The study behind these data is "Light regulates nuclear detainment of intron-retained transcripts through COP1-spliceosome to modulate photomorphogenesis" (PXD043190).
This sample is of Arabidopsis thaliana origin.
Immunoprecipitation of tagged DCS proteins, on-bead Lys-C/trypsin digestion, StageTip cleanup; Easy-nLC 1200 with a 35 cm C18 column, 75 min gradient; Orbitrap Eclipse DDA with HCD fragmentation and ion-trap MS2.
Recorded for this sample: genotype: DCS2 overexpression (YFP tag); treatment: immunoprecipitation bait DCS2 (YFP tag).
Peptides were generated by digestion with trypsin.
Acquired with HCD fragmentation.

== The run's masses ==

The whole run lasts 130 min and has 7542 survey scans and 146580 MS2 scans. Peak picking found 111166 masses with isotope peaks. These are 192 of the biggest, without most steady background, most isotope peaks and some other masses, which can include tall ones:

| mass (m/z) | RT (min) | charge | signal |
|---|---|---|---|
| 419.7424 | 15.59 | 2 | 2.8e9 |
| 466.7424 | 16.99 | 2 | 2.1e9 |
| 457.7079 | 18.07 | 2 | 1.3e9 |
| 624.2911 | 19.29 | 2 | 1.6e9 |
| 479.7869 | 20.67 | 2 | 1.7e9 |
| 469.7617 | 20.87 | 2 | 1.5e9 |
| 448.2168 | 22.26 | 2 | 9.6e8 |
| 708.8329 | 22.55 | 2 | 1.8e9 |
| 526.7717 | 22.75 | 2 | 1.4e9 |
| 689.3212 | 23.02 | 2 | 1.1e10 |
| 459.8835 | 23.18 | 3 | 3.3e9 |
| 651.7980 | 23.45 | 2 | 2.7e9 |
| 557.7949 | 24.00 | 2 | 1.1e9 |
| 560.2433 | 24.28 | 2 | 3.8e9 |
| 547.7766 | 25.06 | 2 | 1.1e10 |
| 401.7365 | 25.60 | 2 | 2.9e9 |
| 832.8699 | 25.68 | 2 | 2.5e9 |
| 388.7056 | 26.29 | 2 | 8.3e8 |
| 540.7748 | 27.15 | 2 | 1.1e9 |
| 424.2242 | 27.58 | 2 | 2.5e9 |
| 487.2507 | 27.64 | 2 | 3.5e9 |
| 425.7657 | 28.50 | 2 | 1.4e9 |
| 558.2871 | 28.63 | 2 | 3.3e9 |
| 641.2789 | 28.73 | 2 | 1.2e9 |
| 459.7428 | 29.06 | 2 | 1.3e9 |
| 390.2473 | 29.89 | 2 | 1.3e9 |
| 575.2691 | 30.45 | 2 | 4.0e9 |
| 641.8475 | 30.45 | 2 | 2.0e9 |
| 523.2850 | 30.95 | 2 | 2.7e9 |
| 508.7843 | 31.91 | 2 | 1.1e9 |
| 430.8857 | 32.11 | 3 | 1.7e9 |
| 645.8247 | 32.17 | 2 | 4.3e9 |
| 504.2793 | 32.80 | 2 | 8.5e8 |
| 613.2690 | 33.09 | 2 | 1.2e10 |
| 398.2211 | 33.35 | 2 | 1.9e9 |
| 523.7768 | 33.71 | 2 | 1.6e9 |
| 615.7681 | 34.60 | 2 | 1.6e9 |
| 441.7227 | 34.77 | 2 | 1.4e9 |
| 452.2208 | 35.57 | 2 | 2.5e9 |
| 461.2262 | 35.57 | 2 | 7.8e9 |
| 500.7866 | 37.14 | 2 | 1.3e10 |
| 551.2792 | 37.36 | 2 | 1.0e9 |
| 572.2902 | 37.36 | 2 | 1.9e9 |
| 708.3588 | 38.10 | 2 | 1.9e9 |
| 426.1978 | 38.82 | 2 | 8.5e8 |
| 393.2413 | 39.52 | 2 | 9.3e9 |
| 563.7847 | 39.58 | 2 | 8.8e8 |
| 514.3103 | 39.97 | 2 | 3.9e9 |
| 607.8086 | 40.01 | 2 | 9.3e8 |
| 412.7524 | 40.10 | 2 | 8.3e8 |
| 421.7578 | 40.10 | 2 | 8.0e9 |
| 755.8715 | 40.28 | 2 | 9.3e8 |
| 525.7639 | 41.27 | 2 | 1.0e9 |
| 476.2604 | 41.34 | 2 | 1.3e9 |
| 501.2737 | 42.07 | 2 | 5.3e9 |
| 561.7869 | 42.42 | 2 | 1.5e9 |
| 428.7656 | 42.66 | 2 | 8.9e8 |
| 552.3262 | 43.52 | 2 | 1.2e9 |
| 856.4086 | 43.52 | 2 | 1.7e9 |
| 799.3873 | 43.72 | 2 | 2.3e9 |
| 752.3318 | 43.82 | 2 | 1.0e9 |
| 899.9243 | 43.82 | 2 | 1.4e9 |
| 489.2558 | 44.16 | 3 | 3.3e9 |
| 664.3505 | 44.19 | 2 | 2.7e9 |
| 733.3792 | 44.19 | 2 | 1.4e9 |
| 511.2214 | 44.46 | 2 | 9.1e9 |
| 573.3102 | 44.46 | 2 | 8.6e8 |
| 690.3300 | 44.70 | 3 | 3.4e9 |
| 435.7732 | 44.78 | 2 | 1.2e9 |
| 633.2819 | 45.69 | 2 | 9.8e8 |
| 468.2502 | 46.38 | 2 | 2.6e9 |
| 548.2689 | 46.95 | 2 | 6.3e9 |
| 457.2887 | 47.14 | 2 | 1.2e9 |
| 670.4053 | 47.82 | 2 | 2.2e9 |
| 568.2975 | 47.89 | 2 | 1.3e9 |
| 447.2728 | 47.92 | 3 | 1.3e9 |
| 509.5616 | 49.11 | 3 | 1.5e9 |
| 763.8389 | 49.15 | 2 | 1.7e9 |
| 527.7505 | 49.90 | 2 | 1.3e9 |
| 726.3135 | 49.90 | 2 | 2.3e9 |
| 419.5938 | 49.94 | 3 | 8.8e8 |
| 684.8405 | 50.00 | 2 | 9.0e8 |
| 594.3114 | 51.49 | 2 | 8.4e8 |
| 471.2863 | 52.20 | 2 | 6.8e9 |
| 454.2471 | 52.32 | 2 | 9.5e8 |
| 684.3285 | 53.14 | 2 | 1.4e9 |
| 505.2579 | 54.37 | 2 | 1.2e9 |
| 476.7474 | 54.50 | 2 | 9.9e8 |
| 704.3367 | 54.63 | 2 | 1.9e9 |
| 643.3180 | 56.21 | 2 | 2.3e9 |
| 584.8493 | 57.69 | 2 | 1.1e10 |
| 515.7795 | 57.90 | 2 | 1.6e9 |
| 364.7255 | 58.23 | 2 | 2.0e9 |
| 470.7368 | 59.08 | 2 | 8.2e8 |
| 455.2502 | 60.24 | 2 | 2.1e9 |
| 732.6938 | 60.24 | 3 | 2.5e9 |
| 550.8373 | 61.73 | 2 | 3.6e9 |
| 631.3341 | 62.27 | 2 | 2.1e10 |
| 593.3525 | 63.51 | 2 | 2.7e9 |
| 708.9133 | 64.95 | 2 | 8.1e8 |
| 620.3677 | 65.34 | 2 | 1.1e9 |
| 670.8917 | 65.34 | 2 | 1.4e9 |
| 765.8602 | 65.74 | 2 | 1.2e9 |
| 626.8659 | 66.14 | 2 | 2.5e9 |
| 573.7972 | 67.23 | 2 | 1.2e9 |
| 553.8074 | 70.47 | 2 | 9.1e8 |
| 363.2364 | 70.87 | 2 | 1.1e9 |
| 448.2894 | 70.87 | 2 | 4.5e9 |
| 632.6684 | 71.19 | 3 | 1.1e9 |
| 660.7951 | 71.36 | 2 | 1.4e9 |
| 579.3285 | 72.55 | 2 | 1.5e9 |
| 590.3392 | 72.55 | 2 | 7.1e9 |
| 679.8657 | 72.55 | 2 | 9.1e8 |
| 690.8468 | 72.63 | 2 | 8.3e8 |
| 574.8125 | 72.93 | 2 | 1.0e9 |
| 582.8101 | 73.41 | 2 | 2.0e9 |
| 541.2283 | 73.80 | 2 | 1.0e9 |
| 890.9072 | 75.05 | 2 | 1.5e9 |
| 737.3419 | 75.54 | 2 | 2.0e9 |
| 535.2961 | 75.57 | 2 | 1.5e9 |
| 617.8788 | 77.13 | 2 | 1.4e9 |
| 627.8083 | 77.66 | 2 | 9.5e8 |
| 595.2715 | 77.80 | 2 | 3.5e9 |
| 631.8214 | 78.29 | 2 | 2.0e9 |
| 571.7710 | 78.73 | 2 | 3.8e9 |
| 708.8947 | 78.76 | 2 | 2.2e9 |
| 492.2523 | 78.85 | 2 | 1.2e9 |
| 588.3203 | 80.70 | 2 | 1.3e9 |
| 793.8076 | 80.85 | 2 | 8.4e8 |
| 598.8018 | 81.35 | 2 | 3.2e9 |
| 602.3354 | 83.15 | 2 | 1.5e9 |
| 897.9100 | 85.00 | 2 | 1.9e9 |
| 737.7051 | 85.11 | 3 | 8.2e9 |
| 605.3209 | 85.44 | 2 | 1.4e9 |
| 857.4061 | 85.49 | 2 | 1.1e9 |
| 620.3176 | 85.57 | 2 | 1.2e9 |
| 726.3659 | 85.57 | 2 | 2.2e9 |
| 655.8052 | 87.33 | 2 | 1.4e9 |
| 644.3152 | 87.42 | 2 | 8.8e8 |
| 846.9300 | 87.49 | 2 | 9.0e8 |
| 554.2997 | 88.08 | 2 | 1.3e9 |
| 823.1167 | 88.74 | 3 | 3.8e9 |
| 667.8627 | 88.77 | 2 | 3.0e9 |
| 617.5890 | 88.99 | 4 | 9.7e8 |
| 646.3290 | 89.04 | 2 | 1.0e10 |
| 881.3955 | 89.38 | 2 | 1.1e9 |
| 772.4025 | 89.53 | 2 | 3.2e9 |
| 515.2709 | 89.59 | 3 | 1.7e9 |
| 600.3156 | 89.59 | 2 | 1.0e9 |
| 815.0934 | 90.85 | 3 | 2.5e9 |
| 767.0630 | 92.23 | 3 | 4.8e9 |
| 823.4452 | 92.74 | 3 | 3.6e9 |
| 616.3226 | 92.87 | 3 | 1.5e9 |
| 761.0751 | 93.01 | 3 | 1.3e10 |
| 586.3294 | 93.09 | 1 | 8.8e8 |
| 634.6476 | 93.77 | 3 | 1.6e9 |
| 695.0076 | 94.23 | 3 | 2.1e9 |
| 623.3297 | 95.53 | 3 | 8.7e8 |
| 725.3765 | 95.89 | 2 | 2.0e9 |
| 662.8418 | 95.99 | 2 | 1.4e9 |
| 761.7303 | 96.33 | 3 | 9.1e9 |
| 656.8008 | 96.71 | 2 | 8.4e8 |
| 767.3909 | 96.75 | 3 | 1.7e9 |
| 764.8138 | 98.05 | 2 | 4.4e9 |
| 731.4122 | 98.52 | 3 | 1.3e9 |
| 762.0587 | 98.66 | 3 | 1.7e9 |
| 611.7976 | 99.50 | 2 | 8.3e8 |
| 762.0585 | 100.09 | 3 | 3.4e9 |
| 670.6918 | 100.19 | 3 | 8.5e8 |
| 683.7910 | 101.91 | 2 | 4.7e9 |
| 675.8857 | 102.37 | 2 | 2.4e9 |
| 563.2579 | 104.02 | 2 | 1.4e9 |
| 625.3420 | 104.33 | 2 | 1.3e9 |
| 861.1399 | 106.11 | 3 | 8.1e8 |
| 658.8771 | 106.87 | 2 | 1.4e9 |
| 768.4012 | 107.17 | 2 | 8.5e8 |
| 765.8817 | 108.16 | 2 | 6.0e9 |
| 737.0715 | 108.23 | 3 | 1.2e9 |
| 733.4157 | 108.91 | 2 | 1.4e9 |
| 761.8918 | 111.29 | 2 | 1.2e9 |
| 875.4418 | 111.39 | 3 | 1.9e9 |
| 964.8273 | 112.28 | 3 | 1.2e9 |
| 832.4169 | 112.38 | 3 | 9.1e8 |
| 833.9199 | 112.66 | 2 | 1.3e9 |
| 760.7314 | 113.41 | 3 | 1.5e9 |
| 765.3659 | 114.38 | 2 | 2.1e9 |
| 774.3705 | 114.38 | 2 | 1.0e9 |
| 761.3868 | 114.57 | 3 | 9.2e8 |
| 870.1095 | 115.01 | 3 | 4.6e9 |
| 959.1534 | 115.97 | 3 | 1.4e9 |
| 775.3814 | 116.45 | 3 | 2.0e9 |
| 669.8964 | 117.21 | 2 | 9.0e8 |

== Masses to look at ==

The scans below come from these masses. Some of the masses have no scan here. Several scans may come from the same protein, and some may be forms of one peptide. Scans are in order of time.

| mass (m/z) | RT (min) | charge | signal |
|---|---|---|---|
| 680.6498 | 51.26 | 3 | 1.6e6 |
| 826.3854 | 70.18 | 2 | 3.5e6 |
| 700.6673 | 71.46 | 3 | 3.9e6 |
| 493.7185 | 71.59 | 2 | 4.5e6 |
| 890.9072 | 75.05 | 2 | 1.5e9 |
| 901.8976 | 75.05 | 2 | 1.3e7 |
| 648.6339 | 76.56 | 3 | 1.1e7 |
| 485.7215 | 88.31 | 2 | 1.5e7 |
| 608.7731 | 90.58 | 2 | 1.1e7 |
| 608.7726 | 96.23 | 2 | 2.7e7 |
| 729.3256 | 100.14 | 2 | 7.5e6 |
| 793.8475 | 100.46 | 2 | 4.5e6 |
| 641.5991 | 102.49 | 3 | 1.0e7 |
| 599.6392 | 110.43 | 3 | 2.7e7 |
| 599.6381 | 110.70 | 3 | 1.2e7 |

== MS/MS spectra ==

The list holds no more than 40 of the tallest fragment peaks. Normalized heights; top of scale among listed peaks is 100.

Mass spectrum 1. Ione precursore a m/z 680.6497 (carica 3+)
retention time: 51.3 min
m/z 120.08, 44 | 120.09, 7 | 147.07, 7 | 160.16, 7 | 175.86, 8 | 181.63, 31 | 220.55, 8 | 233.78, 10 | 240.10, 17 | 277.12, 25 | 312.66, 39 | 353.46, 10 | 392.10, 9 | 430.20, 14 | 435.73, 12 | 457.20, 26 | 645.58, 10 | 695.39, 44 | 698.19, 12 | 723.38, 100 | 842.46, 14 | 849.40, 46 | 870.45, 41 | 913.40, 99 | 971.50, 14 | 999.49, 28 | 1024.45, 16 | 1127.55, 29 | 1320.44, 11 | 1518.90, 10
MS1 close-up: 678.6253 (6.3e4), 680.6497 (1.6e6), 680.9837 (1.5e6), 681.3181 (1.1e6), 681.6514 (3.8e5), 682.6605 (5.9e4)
Rank 1: SREGPPVFEQPEM(ox)TYEK [90%]
Protein: Ribulose bisphosphate carboxylase/oxygenase activase, chloroplastic (RCA, P10896)
Assigned peaks:
| m/z | ion |
|---|---|
| 913.40 | y7 |
| 457.20 | y7^2+ |
| 430.20 | b4 |
| 312.66 | b6^2+ |
| 723.38 | b7 |
| 870.45 | b8 |
| 435.73 | b8^2+ |
| 999.49 | b9 |
| 1127.55 | b10 |
| 849.40 | y7-CH4SO |
| 695.39 | a7 |
| 842.46 | a8 |
| 971.50 | a9 |
| 277.12 | internal FE |
| 120.08 | immonium F |

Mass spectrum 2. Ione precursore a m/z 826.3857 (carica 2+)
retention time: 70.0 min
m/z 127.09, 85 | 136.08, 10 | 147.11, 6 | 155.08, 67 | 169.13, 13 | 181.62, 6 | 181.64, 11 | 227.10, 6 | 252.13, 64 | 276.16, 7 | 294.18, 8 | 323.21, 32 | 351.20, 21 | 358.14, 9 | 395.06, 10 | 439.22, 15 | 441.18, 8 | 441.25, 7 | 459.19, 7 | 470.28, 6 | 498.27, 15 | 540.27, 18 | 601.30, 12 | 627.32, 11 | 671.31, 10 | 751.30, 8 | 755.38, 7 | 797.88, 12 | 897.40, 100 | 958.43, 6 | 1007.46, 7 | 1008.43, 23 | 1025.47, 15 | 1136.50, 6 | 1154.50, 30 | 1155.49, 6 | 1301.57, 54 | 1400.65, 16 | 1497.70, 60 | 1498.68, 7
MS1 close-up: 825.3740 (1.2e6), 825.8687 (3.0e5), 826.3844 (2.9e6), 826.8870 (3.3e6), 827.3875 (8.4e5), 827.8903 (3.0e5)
Rank 1: GPPVFEQPEMTYEK [99%]
Protein: Ribulose bisphosphate carboxylase/oxygenase activase, chloroplastic (RCA, P10896)
Assigned peaks:
| m/z | ion |
|---|---|
| 147.11 | y1 |
| 276.16 | y2 |
| 439.22 | y3 |
| 540.27 | y4 |
| 671.31 | y5 |
| 897.40 | y7 |
| 1025.47 | y8 |
| 1154.50 | y9 |
| 1301.57 | y10 |
| 1400.65 | y11 |
| 1497.70 | y12 |
| 797.88 | y13^2+ |
| 155.08 | b2 |
| 252.13 | b3 |
| 351.20 | b4 |
| 498.27 | b5 |
| 627.32 | b6 |
| 755.38 | b7 |
| 1007.46 | y8-H2O |
| 1008.43 | y8-NH3 |
| 1136.50 | y9-H2O |
| 127.09 | a2 |
| 323.21 | a4 |
| 470.28 | a5 |
| 227.10 | internal PE |
| 294.18 | internal PPV |
| 358.14 | internal PEM |
| 441.25 | internal PPVF |
| 459.19 | internal PEMT |
| 601.30 | internal PVFEQ |
| 751.30 | internal PEMTYE |
| 136.08 | immonium Y |

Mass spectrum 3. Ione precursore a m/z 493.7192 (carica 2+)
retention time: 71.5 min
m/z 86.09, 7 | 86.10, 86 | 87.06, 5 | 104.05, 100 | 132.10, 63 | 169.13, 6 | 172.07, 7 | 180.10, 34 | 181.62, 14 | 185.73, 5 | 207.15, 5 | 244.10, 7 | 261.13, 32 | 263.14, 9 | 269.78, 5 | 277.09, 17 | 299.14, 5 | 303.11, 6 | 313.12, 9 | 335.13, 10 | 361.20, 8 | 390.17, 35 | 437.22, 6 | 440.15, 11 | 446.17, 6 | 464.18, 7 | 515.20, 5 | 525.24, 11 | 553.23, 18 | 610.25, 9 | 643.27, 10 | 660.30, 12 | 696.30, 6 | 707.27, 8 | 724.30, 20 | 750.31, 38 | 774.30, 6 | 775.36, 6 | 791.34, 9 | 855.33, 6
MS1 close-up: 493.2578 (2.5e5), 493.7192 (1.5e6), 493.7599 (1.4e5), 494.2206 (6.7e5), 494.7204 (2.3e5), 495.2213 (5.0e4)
Rank 1: LM(ox)EYGNML [99%]
Protein: Ribulose bisphosphate carboxylase/oxygenase activase, chloroplastic (RCA, P10896)
Assigned peaks:
| m/z | ion |
|---|---|
| 132.10 | y1 |
| 263.14 | y2 |
| 261.13 | b2 |
| 390.17 | b3 |
| 553.23 | b4 |
| 610.25 | b5 |
| 724.30 | b6 |
| 855.33 | b7 |
| 660.30 | b6-CH4SO |
| 707.27 | b6-NH3 |
| 791.34 | b7-CH4SO |
| 525.24 | a4 |
| 696.30 | a6 |
| 172.07 | internal GN |
| 277.09 | internal M(ox)E |
| 303.11 | internal GNM |
| 335.13 | internal YGN |
| 440.15 | internal M(ox)EY |
| 464.18 | internal EYGN |
| 86.10 | immonium L/I |
| 87.06 | immonium N |
| 104.05 | immonium M |

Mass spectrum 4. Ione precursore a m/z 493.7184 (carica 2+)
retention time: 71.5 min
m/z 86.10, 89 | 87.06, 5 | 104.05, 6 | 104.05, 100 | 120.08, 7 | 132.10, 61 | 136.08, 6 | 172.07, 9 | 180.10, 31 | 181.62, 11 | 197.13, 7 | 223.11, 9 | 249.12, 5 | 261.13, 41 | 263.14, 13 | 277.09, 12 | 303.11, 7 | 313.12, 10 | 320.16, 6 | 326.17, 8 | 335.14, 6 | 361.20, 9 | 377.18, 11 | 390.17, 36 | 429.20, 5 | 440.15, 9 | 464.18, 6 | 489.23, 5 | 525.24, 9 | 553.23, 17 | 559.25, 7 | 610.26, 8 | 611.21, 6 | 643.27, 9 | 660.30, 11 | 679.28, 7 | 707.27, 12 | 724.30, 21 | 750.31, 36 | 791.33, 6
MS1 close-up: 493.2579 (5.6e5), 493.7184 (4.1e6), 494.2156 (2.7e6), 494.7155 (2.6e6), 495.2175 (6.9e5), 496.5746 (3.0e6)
The same precursor as scan 3 and at about the same time. The peaks in common include that scan's b2, b3, b4, b5, b6, y1 and y2.
Rank 1: LM(ox)EYGNML [99%]
Protein: Ribulose bisphosphate carboxylase/oxygenase activase, chloroplastic (RCA, P10896)
Assigned peaks:
| m/z | ion |
|---|---|
| 132.10 | y1 |
| 263.14 | y2 |
| 377.18 | y3 |
| 261.13 | b2 |
| 390.17 | b3 |
| 553.23 | b4 |
| 610.26 | b5 |
| 724.30 | b6 |
| 197.13 | b2-CH4SO |
| 326.17 | b3-CH4SO |
| 489.23 | b4-CH4SO |
| 660.30 | b6-CH4SO |
| 707.27 | b6-NH3 |
| 791.33 | b7-CH4SO |
| 525.24 | a4 |
| 172.07 | internal GN |
| 277.09 | internal M(ox)E |
| 303.11 | internal GNM |
| 335.14 | internal YGN |
| 440.15 | internal M(ox)EY |
| 464.18 | internal EYGN |
| 86.10 | immonium L/I |
| 87.06 | immonium N |
| 104.05 | immonium M |
| 136.08 | immonium Y |

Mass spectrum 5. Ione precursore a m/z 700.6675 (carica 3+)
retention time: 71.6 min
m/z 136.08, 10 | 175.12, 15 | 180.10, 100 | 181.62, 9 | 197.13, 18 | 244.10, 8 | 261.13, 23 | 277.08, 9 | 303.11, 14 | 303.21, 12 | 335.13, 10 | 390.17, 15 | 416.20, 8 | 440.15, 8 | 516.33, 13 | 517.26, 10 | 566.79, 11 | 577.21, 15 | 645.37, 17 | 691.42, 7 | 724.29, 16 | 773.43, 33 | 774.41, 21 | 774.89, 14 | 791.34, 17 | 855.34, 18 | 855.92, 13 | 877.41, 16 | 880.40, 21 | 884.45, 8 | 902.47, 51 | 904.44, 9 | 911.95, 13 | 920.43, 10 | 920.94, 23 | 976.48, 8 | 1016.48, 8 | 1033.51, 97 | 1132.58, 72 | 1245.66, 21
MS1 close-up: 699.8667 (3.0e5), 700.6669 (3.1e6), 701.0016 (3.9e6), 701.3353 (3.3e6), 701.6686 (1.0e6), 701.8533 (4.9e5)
Compared with scan 3, this peptide measures about 1113.56 Da heavier. Shared peaks include that scan's b2, b3, b6 and b7. Moved by the same mass: scan 3's y1 to 1245.66 (y10 here).
Rank 1: LM(ox)EYGNMLVMEQENVKR [99%]
Protein: Ribulose bisphosphate carboxylase/oxygenase activase, chloroplastic (RCA, P10896)
Assigned peaks:
| m/z | ion |
|---|---|
| 175.12 | y1 |
| 303.21 | y2 |
| 516.33 | y4 |
| 645.37 | y5 |
| 773.43 | y6 |
| 902.47 | y7 |
| 1033.51 | y8 |
| 517.26 | y8^2+ |
| 1132.58 | y9 |
| 566.79 | y9^2+ |
| 1245.66 | y10 |
| 855.92 | y14^2+ |
| 920.43 | y15^2+ |
| 261.13 | b2 |
| 390.17 | b3 |
| 724.29 | b6 |
| 855.34 | b7 |
| 1016.48 | y8-NH3 |
| 197.13 | b2-CH4SO |
| 791.34 | b7-CH4SO |
| 277.08 | internal M(ox)E |
| 303.11 | internal GNM |
| 335.13 | internal YGN |
| 416.20 | internal GNML |
| 440.15 | internal M(ox)EY |
| 136.08 | immonium Y |

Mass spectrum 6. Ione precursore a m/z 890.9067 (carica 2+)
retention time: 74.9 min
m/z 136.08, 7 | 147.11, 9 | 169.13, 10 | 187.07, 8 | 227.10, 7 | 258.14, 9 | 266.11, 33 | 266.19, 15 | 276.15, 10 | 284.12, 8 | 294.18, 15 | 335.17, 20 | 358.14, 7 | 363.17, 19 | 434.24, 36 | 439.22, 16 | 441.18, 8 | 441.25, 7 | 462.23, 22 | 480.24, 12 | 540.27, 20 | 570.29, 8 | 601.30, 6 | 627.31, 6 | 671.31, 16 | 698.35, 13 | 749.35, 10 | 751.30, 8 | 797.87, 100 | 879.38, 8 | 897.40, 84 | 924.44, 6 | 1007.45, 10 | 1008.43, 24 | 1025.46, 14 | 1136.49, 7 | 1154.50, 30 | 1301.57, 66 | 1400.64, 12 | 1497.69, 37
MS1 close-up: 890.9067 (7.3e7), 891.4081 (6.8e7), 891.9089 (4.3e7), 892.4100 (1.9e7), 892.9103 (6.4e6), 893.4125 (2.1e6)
Relative to scan 2, the neutral mass is about 129.04 Da heavier. The peaks in common include scan 2's y5, y7, y8, y9, y10, y11, y12 and y13^2+. Moved by the same mass: that scan's b2 to 284.12 (b3 here), b4 to 480.24 (b5 here), b5 to 627.31 (b6 here).
Rank 1: EGPPVFEQPEMTYEK [99%]
Protein: Ribulose bisphosphate carboxylase/oxygenase activase, chloroplastic (RCA, P10896)
Assigned peaks:
| m/z | ion |
|---|---|
| 147.11 | y1 |
| 276.15 | y2 |
| 439.22 | y3 |
| 540.27 | y4 |
| 671.31 | y5 |
| 897.40 | y7 |
| 1025.46 | y8 |
| 1154.50 | y9 |
| 1301.57 | y10 |
| 1400.64 | y11 |
| 1497.69 | y12 |
| 749.35 | y12^2+ |
| 797.87 | y13^2+ |
| 187.07 | b2 |
| 284.12 | b3 |
| 480.24 | b5 |
| 627.31 | b6 |
| 258.14 | y2-H2O |
| 1007.45 | y8-H2O |
| 1008.43 | y8-NH3 |
| 1136.49 | y9-H2O |
| 266.11 | b3-H2O |
| 363.17 | b4-H2O |
| 462.23 | b5-H2O |
| 227.10 | internal PE |
| 294.18 | internal PPV |
| 358.14 | internal PEM |
| 441.25 | internal PPVF |
| 570.29 | internal PPVFE |
| 601.30 | internal PVFEQ |
| 698.35 | internal PPVFEQ |
| 751.30 | internal PEMTYE |
| 136.08 | immonium Y |

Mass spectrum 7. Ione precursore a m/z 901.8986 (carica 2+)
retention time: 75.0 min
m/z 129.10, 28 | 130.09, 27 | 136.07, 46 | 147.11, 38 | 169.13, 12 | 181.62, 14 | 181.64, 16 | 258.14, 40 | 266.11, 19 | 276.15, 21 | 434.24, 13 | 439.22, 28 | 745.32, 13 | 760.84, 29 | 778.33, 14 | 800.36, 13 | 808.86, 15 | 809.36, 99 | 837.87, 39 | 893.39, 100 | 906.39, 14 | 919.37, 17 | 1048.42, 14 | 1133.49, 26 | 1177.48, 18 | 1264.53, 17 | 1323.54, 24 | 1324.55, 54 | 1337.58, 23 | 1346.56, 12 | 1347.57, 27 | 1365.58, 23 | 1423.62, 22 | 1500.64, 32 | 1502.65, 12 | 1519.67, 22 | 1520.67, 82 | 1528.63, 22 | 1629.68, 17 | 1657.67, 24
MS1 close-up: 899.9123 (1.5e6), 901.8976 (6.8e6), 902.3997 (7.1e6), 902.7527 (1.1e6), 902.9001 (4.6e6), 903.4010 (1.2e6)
Relative to scan 6, the neutral mass is about 21.98 Da heavier. The peaks in common include that scan's y1, y2 and y3. Shifted by that mass, divided by the ion's charge: that scan's y10 to 1323.54, y12 to 1519.67, y13^2+ to 808.86.
Rank 1: EGPPVFEQPEMTYEK plus a sodium ion in place of a proton (+21.982 Da), site not determined [90%]
Protein: Ribulose bisphosphate carboxylase/oxygenase activase, chloroplastic (RCA, P10896)
Assigned peaks:
| m/z | ion |
|---|---|
| 147.11 | y1 |
| 276.15 | y2 |
| 439.22 | y3 |
| 800.36 | y6 |
| 1323.54 | y10 |
| 1519.67 | y12 |
| 808.86 | y13^2+ |
| 778.33 | b7 |
| 906.39 | b8 |
| 129.10 | y1-H2O |
| 130.09 | y1-NH3 |
| 258.14 | y2-H2O |
| 1502.65 | y12-NH3 |
| 266.11 | b3-H2O |
| 1346.56 | b12-H2O |
| 1347.57 | b12-NH3 |
| 893.39 | p-NH3^2+ |
| 136.07 | immonium Y |

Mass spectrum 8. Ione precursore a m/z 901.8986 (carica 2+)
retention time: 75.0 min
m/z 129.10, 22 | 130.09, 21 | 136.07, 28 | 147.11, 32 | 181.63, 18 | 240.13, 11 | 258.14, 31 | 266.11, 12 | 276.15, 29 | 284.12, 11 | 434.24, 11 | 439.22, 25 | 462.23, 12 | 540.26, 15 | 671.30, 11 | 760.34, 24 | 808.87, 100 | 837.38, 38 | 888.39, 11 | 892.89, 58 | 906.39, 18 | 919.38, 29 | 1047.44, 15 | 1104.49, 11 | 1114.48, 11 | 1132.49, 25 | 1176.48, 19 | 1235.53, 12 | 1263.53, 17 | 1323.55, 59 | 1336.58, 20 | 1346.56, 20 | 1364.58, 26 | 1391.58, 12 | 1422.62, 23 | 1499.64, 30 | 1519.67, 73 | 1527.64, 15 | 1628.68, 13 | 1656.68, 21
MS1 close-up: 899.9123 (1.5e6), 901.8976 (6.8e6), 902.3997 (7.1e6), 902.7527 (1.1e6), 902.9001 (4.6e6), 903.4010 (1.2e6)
Same precursor as scan 7 and at about the same time. A modification may sit on another residue here, which would move the fragments between the two sites. The peaks in common include scan 7's y1, y2, y3, y10, y12 and y13^2+.
Rank 1: EGPPVFEQPEMTYEK, carrying a sodium ion in place of a proton (+21.982 Da) at an undetermined site [90%]
Protein: Ribulose bisphosphate carboxylase/oxygenase activase, chloroplastic (RCA, P10896)
Assigned peaks:
| m/z | ion |
|---|---|
| 147.11 | y1 |
| 276.15 | y2 |
| 439.22 | y3 |
| 540.26 | y4 |
| 671.30 | y5 |
| 919.38 | y7 |
| 1047.44 | y8 |
| 1176.48 | y9 |
| 1323.55 | y10 |
| 1422.62 | y11 |
| 1519.67 | y12 |
| 760.34 | y12^2+ |
| 808.87 | y13^2+ |
| 837.38 | y14^2+ |
| 284.12 | b3 |
| 1132.49 | b10 |
| 1263.53 | b11 |
| 1364.58 | b12 |
| 1527.64 | b13 |
| 1656.68 | b14 |
| 129.10 | y1-H2O |
| 130.09 | y1-NH3 |
| 258.14 | y2-H2O |
| 266.11 | b3-H2O |
| 462.23 | b5-H2O |
| 1114.48 | b10-H2O |
| 1346.56 | b12-H2O |
| 1104.49 | a10 |
| 1235.53 | a11 |
| 1336.58 | a12 |
| 1499.64 | a13 |
| 1628.68 | a14 |
| 892.89 | p-H2O^2+ |
| 136.07 | immonium Y |

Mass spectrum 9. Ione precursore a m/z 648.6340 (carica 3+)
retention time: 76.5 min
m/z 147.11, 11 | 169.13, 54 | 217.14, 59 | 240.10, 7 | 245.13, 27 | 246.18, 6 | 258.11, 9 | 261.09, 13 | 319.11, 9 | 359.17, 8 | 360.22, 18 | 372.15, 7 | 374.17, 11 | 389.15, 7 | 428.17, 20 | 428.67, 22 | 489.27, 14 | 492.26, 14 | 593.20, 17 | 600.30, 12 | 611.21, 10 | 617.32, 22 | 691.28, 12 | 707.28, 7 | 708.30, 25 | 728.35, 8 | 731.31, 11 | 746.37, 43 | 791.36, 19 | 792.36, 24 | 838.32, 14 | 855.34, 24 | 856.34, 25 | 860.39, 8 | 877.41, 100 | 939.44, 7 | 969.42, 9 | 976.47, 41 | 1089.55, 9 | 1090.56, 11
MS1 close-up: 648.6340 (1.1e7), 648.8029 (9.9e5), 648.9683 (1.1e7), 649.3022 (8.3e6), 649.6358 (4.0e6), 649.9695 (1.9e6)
Compared with scan 5, this peptide measures about 156.10 Da lighter. Recurring here: that scan's b7. Moved by the same mass: scan 5's y2 to 147.11 (y1 here), y4 to 360.22 (y3 here), y5 to 489.27 (y4 here), y6 to 617.32 (y5 here), y7 to 746.37 (y6 here).
Rank 1: LMEYGNM(ox)LVMEQENVK [99%]
Protein: Ribulose bisphosphate carboxylase/oxygenase activase, chloroplastic (RCA, P10896)
Assigned peaks:
| m/z | ion |
|---|---|
| 147.11 | y1 |
| 246.18 | y2 |
| 360.22 | y3 |
| 489.27 | y4 |
| 617.32 | y5 |
| 746.37 | y6 |
| 877.41 | y7 |
| 976.47 | y8 |
| 1089.55 | y9 |
| 245.13 | b2 |
| 374.17 | b3 |
| 708.30 | b6 |
| 855.34 | b7 |
| 600.30 | y5-NH3 |
| 728.35 | y6-H2O |
| 691.28 | b6-NH3 |
| 217.14 | a2 |
| 240.10 | internal EQ-H2O |
| 258.11 | internal EQ |
| 261.09 | internal ME |
| 319.11 | internal GNM(ox) |
| 372.15 | internal QEN |
| 389.15 | internal MEQ |
| 856.34 | b7 13C |
| 1090.56 | y9 13C |

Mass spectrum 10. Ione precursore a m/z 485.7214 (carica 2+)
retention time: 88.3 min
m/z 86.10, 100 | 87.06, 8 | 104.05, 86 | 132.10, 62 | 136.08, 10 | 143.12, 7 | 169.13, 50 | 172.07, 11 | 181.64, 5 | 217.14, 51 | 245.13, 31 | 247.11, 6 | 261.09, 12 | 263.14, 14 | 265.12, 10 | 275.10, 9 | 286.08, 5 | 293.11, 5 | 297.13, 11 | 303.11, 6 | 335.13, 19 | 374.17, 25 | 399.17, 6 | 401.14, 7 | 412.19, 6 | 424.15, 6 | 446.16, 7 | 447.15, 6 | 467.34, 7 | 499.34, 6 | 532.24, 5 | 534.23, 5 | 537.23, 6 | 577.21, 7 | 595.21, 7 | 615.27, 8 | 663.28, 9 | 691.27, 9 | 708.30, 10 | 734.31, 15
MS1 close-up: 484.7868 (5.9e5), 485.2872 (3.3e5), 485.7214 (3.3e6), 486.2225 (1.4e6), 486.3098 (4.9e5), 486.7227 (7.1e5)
Against scan 4, the neutral mass is about 15.99 Da lighter. The peaks in common include scan 4's y1 and y2. Moved by the same mass: scan 4's b2 to 245.13, b3 to 374.17, b4 to 537.23, b6 to 708.30.
Rank 1: LMEYGNML [98%]
Protein: Ribulose bisphosphate carboxylase/oxygenase activase, chloroplastic (RCA, P10896)
Assigned peaks:
| m/z | ion |
|---|---|
| 132.10 | y1 |
| 263.14 | y2 |
| 245.13 | b2 |
| 374.17 | b3 |
| 537.23 | b4 |
| 708.30 | b6 |
| 691.27 | b6-NH3 |
| 217.14 | a2 |
| 172.07 | internal GN |
| 261.09 | internal ME |
| 265.12 | internal EY-CO |
| 275.10 | internal EY-H2O |
| 293.11 | internal EY |
| 303.11 | internal GNM |
| 335.13 | internal YGN |
| 424.15 | internal MEY |
| 86.10 | immonium L/I |
| 87.06 | immonium N |
| 104.05 | immonium M |
| 136.08 | immonium Y |

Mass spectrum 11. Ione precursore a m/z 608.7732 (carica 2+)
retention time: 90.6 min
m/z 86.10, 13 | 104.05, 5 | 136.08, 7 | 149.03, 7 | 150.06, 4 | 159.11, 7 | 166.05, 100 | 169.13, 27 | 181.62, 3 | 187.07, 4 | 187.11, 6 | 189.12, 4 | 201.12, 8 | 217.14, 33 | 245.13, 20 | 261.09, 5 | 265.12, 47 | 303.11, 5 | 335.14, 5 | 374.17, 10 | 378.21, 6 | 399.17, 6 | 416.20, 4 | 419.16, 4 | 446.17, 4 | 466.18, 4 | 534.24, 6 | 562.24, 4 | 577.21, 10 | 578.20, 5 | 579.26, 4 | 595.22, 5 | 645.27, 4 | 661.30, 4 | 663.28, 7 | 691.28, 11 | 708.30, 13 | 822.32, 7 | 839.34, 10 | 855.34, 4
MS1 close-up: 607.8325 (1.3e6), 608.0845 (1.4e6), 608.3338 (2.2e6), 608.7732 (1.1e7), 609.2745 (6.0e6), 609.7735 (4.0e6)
Relative to scan 9, this peptide measures about 727.35 Da lighter. Shared peaks include scan 9's b2, b3 and b6.
Rank 1: LMEYGNMLVM(ox) [99%]
Protein: Ribulose bisphosphate carboxylase/oxygenase activase, chloroplastic (RCA, P10896)
Assigned peaks:
| m/z | ion |
|---|---|
| 166.05 | y1 |
| 265.12 | y2 |
| 378.21 | y3 |
| 245.13 | b2 |
| 374.17 | b3 |
| 708.30 | b6 |
| 839.34 | b7 |
| 201.12 | y2-CH4SO |
| 663.28 | y6-NH3 |
| 691.28 | b6-NH3 |
| 822.32 | b7-NH3 |
| 217.14 | a2 |
| 261.09 | internal ME |
| 303.11 | internal GNM |
| 335.14 | internal YGN |
| 416.20 | internal GNML |
| 466.18 | internal YGNM |
| 86.10 | immonium L/I |
| 104.05 | immonium M |
| 136.08 | immonium Y |

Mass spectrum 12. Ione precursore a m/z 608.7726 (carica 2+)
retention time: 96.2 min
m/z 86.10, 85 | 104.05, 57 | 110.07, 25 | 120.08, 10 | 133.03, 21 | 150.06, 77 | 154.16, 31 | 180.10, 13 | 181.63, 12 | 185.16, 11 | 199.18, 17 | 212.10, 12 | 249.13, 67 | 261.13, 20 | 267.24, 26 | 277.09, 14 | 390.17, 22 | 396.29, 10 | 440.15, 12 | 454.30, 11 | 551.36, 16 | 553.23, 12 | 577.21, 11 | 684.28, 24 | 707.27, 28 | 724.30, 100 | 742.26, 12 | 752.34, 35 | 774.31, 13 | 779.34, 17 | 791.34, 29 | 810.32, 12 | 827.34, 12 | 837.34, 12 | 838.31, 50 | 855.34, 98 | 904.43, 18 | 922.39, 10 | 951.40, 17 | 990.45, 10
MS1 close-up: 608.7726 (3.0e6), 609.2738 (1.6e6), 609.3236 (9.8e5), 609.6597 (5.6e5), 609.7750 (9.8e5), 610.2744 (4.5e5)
Compared with scan 3, this peptide measures about 230.11 Da heavier. Recurring here: scan 3's b2, b3, b4, b6 and b7.
Rank 1: LM(ox)EYGNMLVM [99%]
Protein: Ribulose bisphosphate carboxylase/oxygenase activase, chloroplastic (RCA, P10896)
Assigned peaks:
| m/z | ion |
|---|---|
| 150.06 | y1 |
| 249.13 | y2 |
| 261.13 | b2 |
| 390.17 | b3 |
| 553.23 | b4 |
| 724.30 | b6 |
| 855.34 | b7 |
| 707.27 | b6-NH3 |
| 791.34 | b7-CH4SO |
| 837.34 | b7-H2O |
| 838.31 | b7-NH3 |
| 904.43 | b8-CH4SO |
| 951.40 | b8-NH3 |
| 827.34 | a7 |
| 277.09 | internal M(ox)E |
| 440.15 | internal M(ox)EY |
| 86.10 | immonium L/I |
| 104.05 | immonium M |

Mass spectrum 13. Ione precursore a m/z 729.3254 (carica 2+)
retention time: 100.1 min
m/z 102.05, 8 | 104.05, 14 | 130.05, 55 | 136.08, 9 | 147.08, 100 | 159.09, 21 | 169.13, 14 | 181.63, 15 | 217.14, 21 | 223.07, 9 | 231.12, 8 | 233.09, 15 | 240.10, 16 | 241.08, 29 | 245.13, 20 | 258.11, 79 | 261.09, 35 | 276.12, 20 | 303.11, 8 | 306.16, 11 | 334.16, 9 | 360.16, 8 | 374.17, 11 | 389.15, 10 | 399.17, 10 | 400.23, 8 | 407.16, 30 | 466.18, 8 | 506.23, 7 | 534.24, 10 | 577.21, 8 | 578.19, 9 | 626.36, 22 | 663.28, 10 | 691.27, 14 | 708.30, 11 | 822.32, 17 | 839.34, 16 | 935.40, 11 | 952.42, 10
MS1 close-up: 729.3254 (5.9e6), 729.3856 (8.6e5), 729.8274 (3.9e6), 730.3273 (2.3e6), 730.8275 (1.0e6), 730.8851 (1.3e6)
Against scan 10, the neutral mass is about 487.21 Da heavier. Shared peaks include scan 10's b2, b3 and b6.
Rank 1: LMEYGNMLVMEQ [99%]
Protein: Ribulose bisphosphate carboxylase/oxygenase activase, chloroplastic (RCA, P10896)
Assigned peaks:
| m/z | ion |
|---|---|
| 147.08 | y1 |
| 276.12 | y2 |
| 407.16 | y3 |
| 506.23 | y4 |
| 245.13 | b2 |
| 374.17 | b3 |
| 708.30 | b6 |
| 839.34 | b7 |
| 952.42 | b8 |
| 130.05 | y1-NH3 |
| 258.11 | y2-H2O |
| 389.15 | y3-H2O |
| 691.27 | b6-NH3 |
| 822.32 | b7-NH3 |
| 935.40 | b8-NH3 |
| 217.14 | a2 |
| 231.12 | internal VM |
| 233.09 | internal ME-CO |
| 261.09 | internal ME |
| 303.11 | internal GNM |
| 360.16 | internal VME |
| 466.18 | internal YGNM |
| 102.05 | immonium E |
| 104.05 | immonium M |
| 136.08 | immonium Y |

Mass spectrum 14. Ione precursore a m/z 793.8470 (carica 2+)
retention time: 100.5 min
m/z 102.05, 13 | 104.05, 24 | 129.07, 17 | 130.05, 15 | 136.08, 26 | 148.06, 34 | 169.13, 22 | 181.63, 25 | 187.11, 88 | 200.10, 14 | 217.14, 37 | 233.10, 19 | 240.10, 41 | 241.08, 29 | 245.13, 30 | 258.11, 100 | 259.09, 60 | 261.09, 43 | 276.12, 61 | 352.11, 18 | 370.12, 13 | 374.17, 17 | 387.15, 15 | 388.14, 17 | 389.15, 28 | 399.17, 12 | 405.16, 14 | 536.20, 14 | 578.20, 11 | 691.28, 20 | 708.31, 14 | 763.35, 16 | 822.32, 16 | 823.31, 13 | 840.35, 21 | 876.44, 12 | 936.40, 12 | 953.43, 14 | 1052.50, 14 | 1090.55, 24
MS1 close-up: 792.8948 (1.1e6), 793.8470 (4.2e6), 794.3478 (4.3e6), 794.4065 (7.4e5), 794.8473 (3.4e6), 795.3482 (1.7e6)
Against scan 13, the neutral mass is about 129.04 Da heavier. Shared peaks include that scan's b2, b3 and b6. Moved by the same mass: scan 13's y1 to 276.12 (y2 here), y2 to 405.16 (y3 here), y3 to 536.20 (y4 here).
Rank 1: LMEYGNMLVMEQE [99%]
Protein: Ribulose bisphosphate carboxylase/oxygenase activase, chloroplastic (RCA, P10896)
Assigned peaks:
| m/z | ion |
|---|---|
| 148.06 | y1 |
| 276.12 | y2 |
| 405.16 | y3 |
| 536.20 | y4 |
| 245.13 | b2 |
| 374.17 | b3 |
| 708.31 | b6 |
| 130.05 | y1-H2O |
| 258.11 | y2-H2O |
| 259.09 | y2-NH3 |
| 387.15 | y3-H2O |
| 388.14 | y3-NH3 |
| 822.32 | b7-NH3 |
| 217.14 | a2 |
| 233.10 | internal ME-CO |
| 261.09 | internal ME |
| 389.15 | internal MEQ |
| 102.05 | immonium E |
| 104.05 | immonium M |
| 136.08 | immonium Y |

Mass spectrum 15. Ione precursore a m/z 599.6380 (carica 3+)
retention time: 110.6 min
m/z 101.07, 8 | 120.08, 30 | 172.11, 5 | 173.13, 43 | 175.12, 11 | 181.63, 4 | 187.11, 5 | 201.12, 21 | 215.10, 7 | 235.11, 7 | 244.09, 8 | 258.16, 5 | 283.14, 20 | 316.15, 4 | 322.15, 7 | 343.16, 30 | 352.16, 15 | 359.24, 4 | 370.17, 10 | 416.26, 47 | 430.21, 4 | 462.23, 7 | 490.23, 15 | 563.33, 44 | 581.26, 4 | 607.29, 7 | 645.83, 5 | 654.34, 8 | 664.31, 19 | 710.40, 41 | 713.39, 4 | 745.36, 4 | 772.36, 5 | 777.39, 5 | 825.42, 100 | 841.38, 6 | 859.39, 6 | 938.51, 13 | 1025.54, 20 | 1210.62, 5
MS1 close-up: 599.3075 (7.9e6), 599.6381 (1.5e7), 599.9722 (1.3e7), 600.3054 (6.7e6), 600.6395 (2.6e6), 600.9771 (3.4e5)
Rank 1: VDQFPGQSIDFFGALR [99%]
Protein: Ribulose bisphosphate carboxylase/oxygenase activase, chloroplastic (RCA, P10896)
Assigned peaks:
| m/z | ion |
|---|---|
| 175.12 | y1 |
| 359.24 | y3 |
| 416.26 | y4 |
| 563.33 | y5 |
| 710.40 | y6 |
| 825.42 | y7 |
| 938.51 | y8 |
| 1025.54 | y9 |
| 1210.62 | y11 |
| 654.34 | y12^2+ |
| 215.10 | b2 |
| 343.16 | b3 |
| 490.23 | b4 |
| 772.36 | b7 |
| 859.39 | b8 |
| 645.83 | y12-NH3^2+ |
| 841.38 | b8-H2O |
| 187.11 | a2 |
| 462.23 | a4 |
| 173.13 | internal SI-CO |
| 201.12 | internal SI |
| 244.09 | internal DQ |
| 283.14 | internal PGQ |
| 316.15 | internal SID |
| 370.17 | internal PGQS |
| 430.21 | internal QFPG |
| 101.07 | immonium Q |
| 120.08 | immonium F |

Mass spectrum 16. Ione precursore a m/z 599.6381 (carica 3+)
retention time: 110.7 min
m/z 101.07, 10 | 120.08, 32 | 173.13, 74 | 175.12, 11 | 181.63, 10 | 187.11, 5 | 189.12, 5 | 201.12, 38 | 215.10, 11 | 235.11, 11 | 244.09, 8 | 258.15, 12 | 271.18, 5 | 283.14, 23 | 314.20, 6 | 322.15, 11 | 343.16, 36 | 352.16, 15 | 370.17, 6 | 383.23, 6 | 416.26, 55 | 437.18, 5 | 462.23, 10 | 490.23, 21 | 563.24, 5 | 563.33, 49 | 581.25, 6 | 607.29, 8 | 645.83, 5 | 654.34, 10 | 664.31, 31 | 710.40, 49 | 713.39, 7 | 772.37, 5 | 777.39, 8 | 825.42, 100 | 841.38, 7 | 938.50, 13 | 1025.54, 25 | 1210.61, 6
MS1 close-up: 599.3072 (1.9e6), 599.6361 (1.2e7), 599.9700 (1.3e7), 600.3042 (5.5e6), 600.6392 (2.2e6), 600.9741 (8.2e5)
The same precursor as scan 15 and at about the same time. Shared peaks include that scan's y4, y5, y6, y7, y8, y9, y11 and y12^2+.
Rank 1: VDQFPGQSIDFFGALR [99%]
Protein: Ribulose bisphosphate carboxylase/oxygenase activase, chloroplastic (RCA, P10896)
Assigned peaks:
| m/z | ion |
|---|---|
| 175.12 | y1 |
| 416.26 | y4 |
| 563.33 | y5 |
| 710.40 | y6 |
| 825.42 | y7 |
| 938.50 | y8 |
| 1025.54 | y9 |
| 1210.61 | y11 |
| 654.34 | y12^2+ |
| 215.10 | b2 |
| 343.16 | b3 |
| 490.23 | b4 |
| 772.37 | b7 |
| 271.18 | y2-NH3 |
| 645.83 | y12-NH3^2+ |
| 841.38 | b8-H2O |
| 187.11 | a2 |
| 462.23 | a4 |
| 173.13 | internal SI-CO |
| 201.12 | internal SI |
| 244.09 | internal DQ |
| 283.14 | internal PGQ |
| 370.17 | internal PGQS |
| 101.07 | immonium Q |
| 120.08 | immonium F |

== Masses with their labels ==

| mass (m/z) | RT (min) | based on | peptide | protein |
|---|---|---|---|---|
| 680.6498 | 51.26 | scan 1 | SREGPPVFEQPEM(ox)TYEK | RCA |
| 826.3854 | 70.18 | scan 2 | GPPVFEQPEMTYEK | RCA |
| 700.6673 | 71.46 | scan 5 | LM(ox)EYGNMLVMEQENVKR | RCA |
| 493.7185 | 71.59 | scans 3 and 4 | LM(ox)EYGNML | RCA |
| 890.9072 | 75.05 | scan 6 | EGPPVFEQPEMTYEK | RCA |
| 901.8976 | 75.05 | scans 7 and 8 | EGPPVFEQPEMTYEK plus a sodium ion in place of a proton (+21.982 Da), site not determined | RCA |
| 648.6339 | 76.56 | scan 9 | LMEYGNM(ox)LVMEQENVK | RCA |
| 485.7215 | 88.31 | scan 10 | LMEYGNML | RCA |
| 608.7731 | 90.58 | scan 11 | LMEYGNMLVM(ox) | RCA |
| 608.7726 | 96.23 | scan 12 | LM(ox)EYGNMLVM | RCA |
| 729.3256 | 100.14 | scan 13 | LMEYGNMLVMEQ | RCA |
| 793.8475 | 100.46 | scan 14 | LMEYGNMLVMEQE | RCA |
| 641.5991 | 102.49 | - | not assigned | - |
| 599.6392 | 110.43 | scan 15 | VDQFPGQSIDFFGALR | RCA |
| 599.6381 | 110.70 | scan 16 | VDQFPGQSIDFFGALR | RCA |

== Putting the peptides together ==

- Scans 1, 2, 3, 4, 5, 6, 7, 8, 9, 10, 11, 12, 13, 14, 15 and 16: 10 peptides of Ribulose bisphosphate carboxylase/oxygenase activase, chloroplastic (RCA, P10896). These scans cover residues 334-349 and 376-409 of its 474 residues.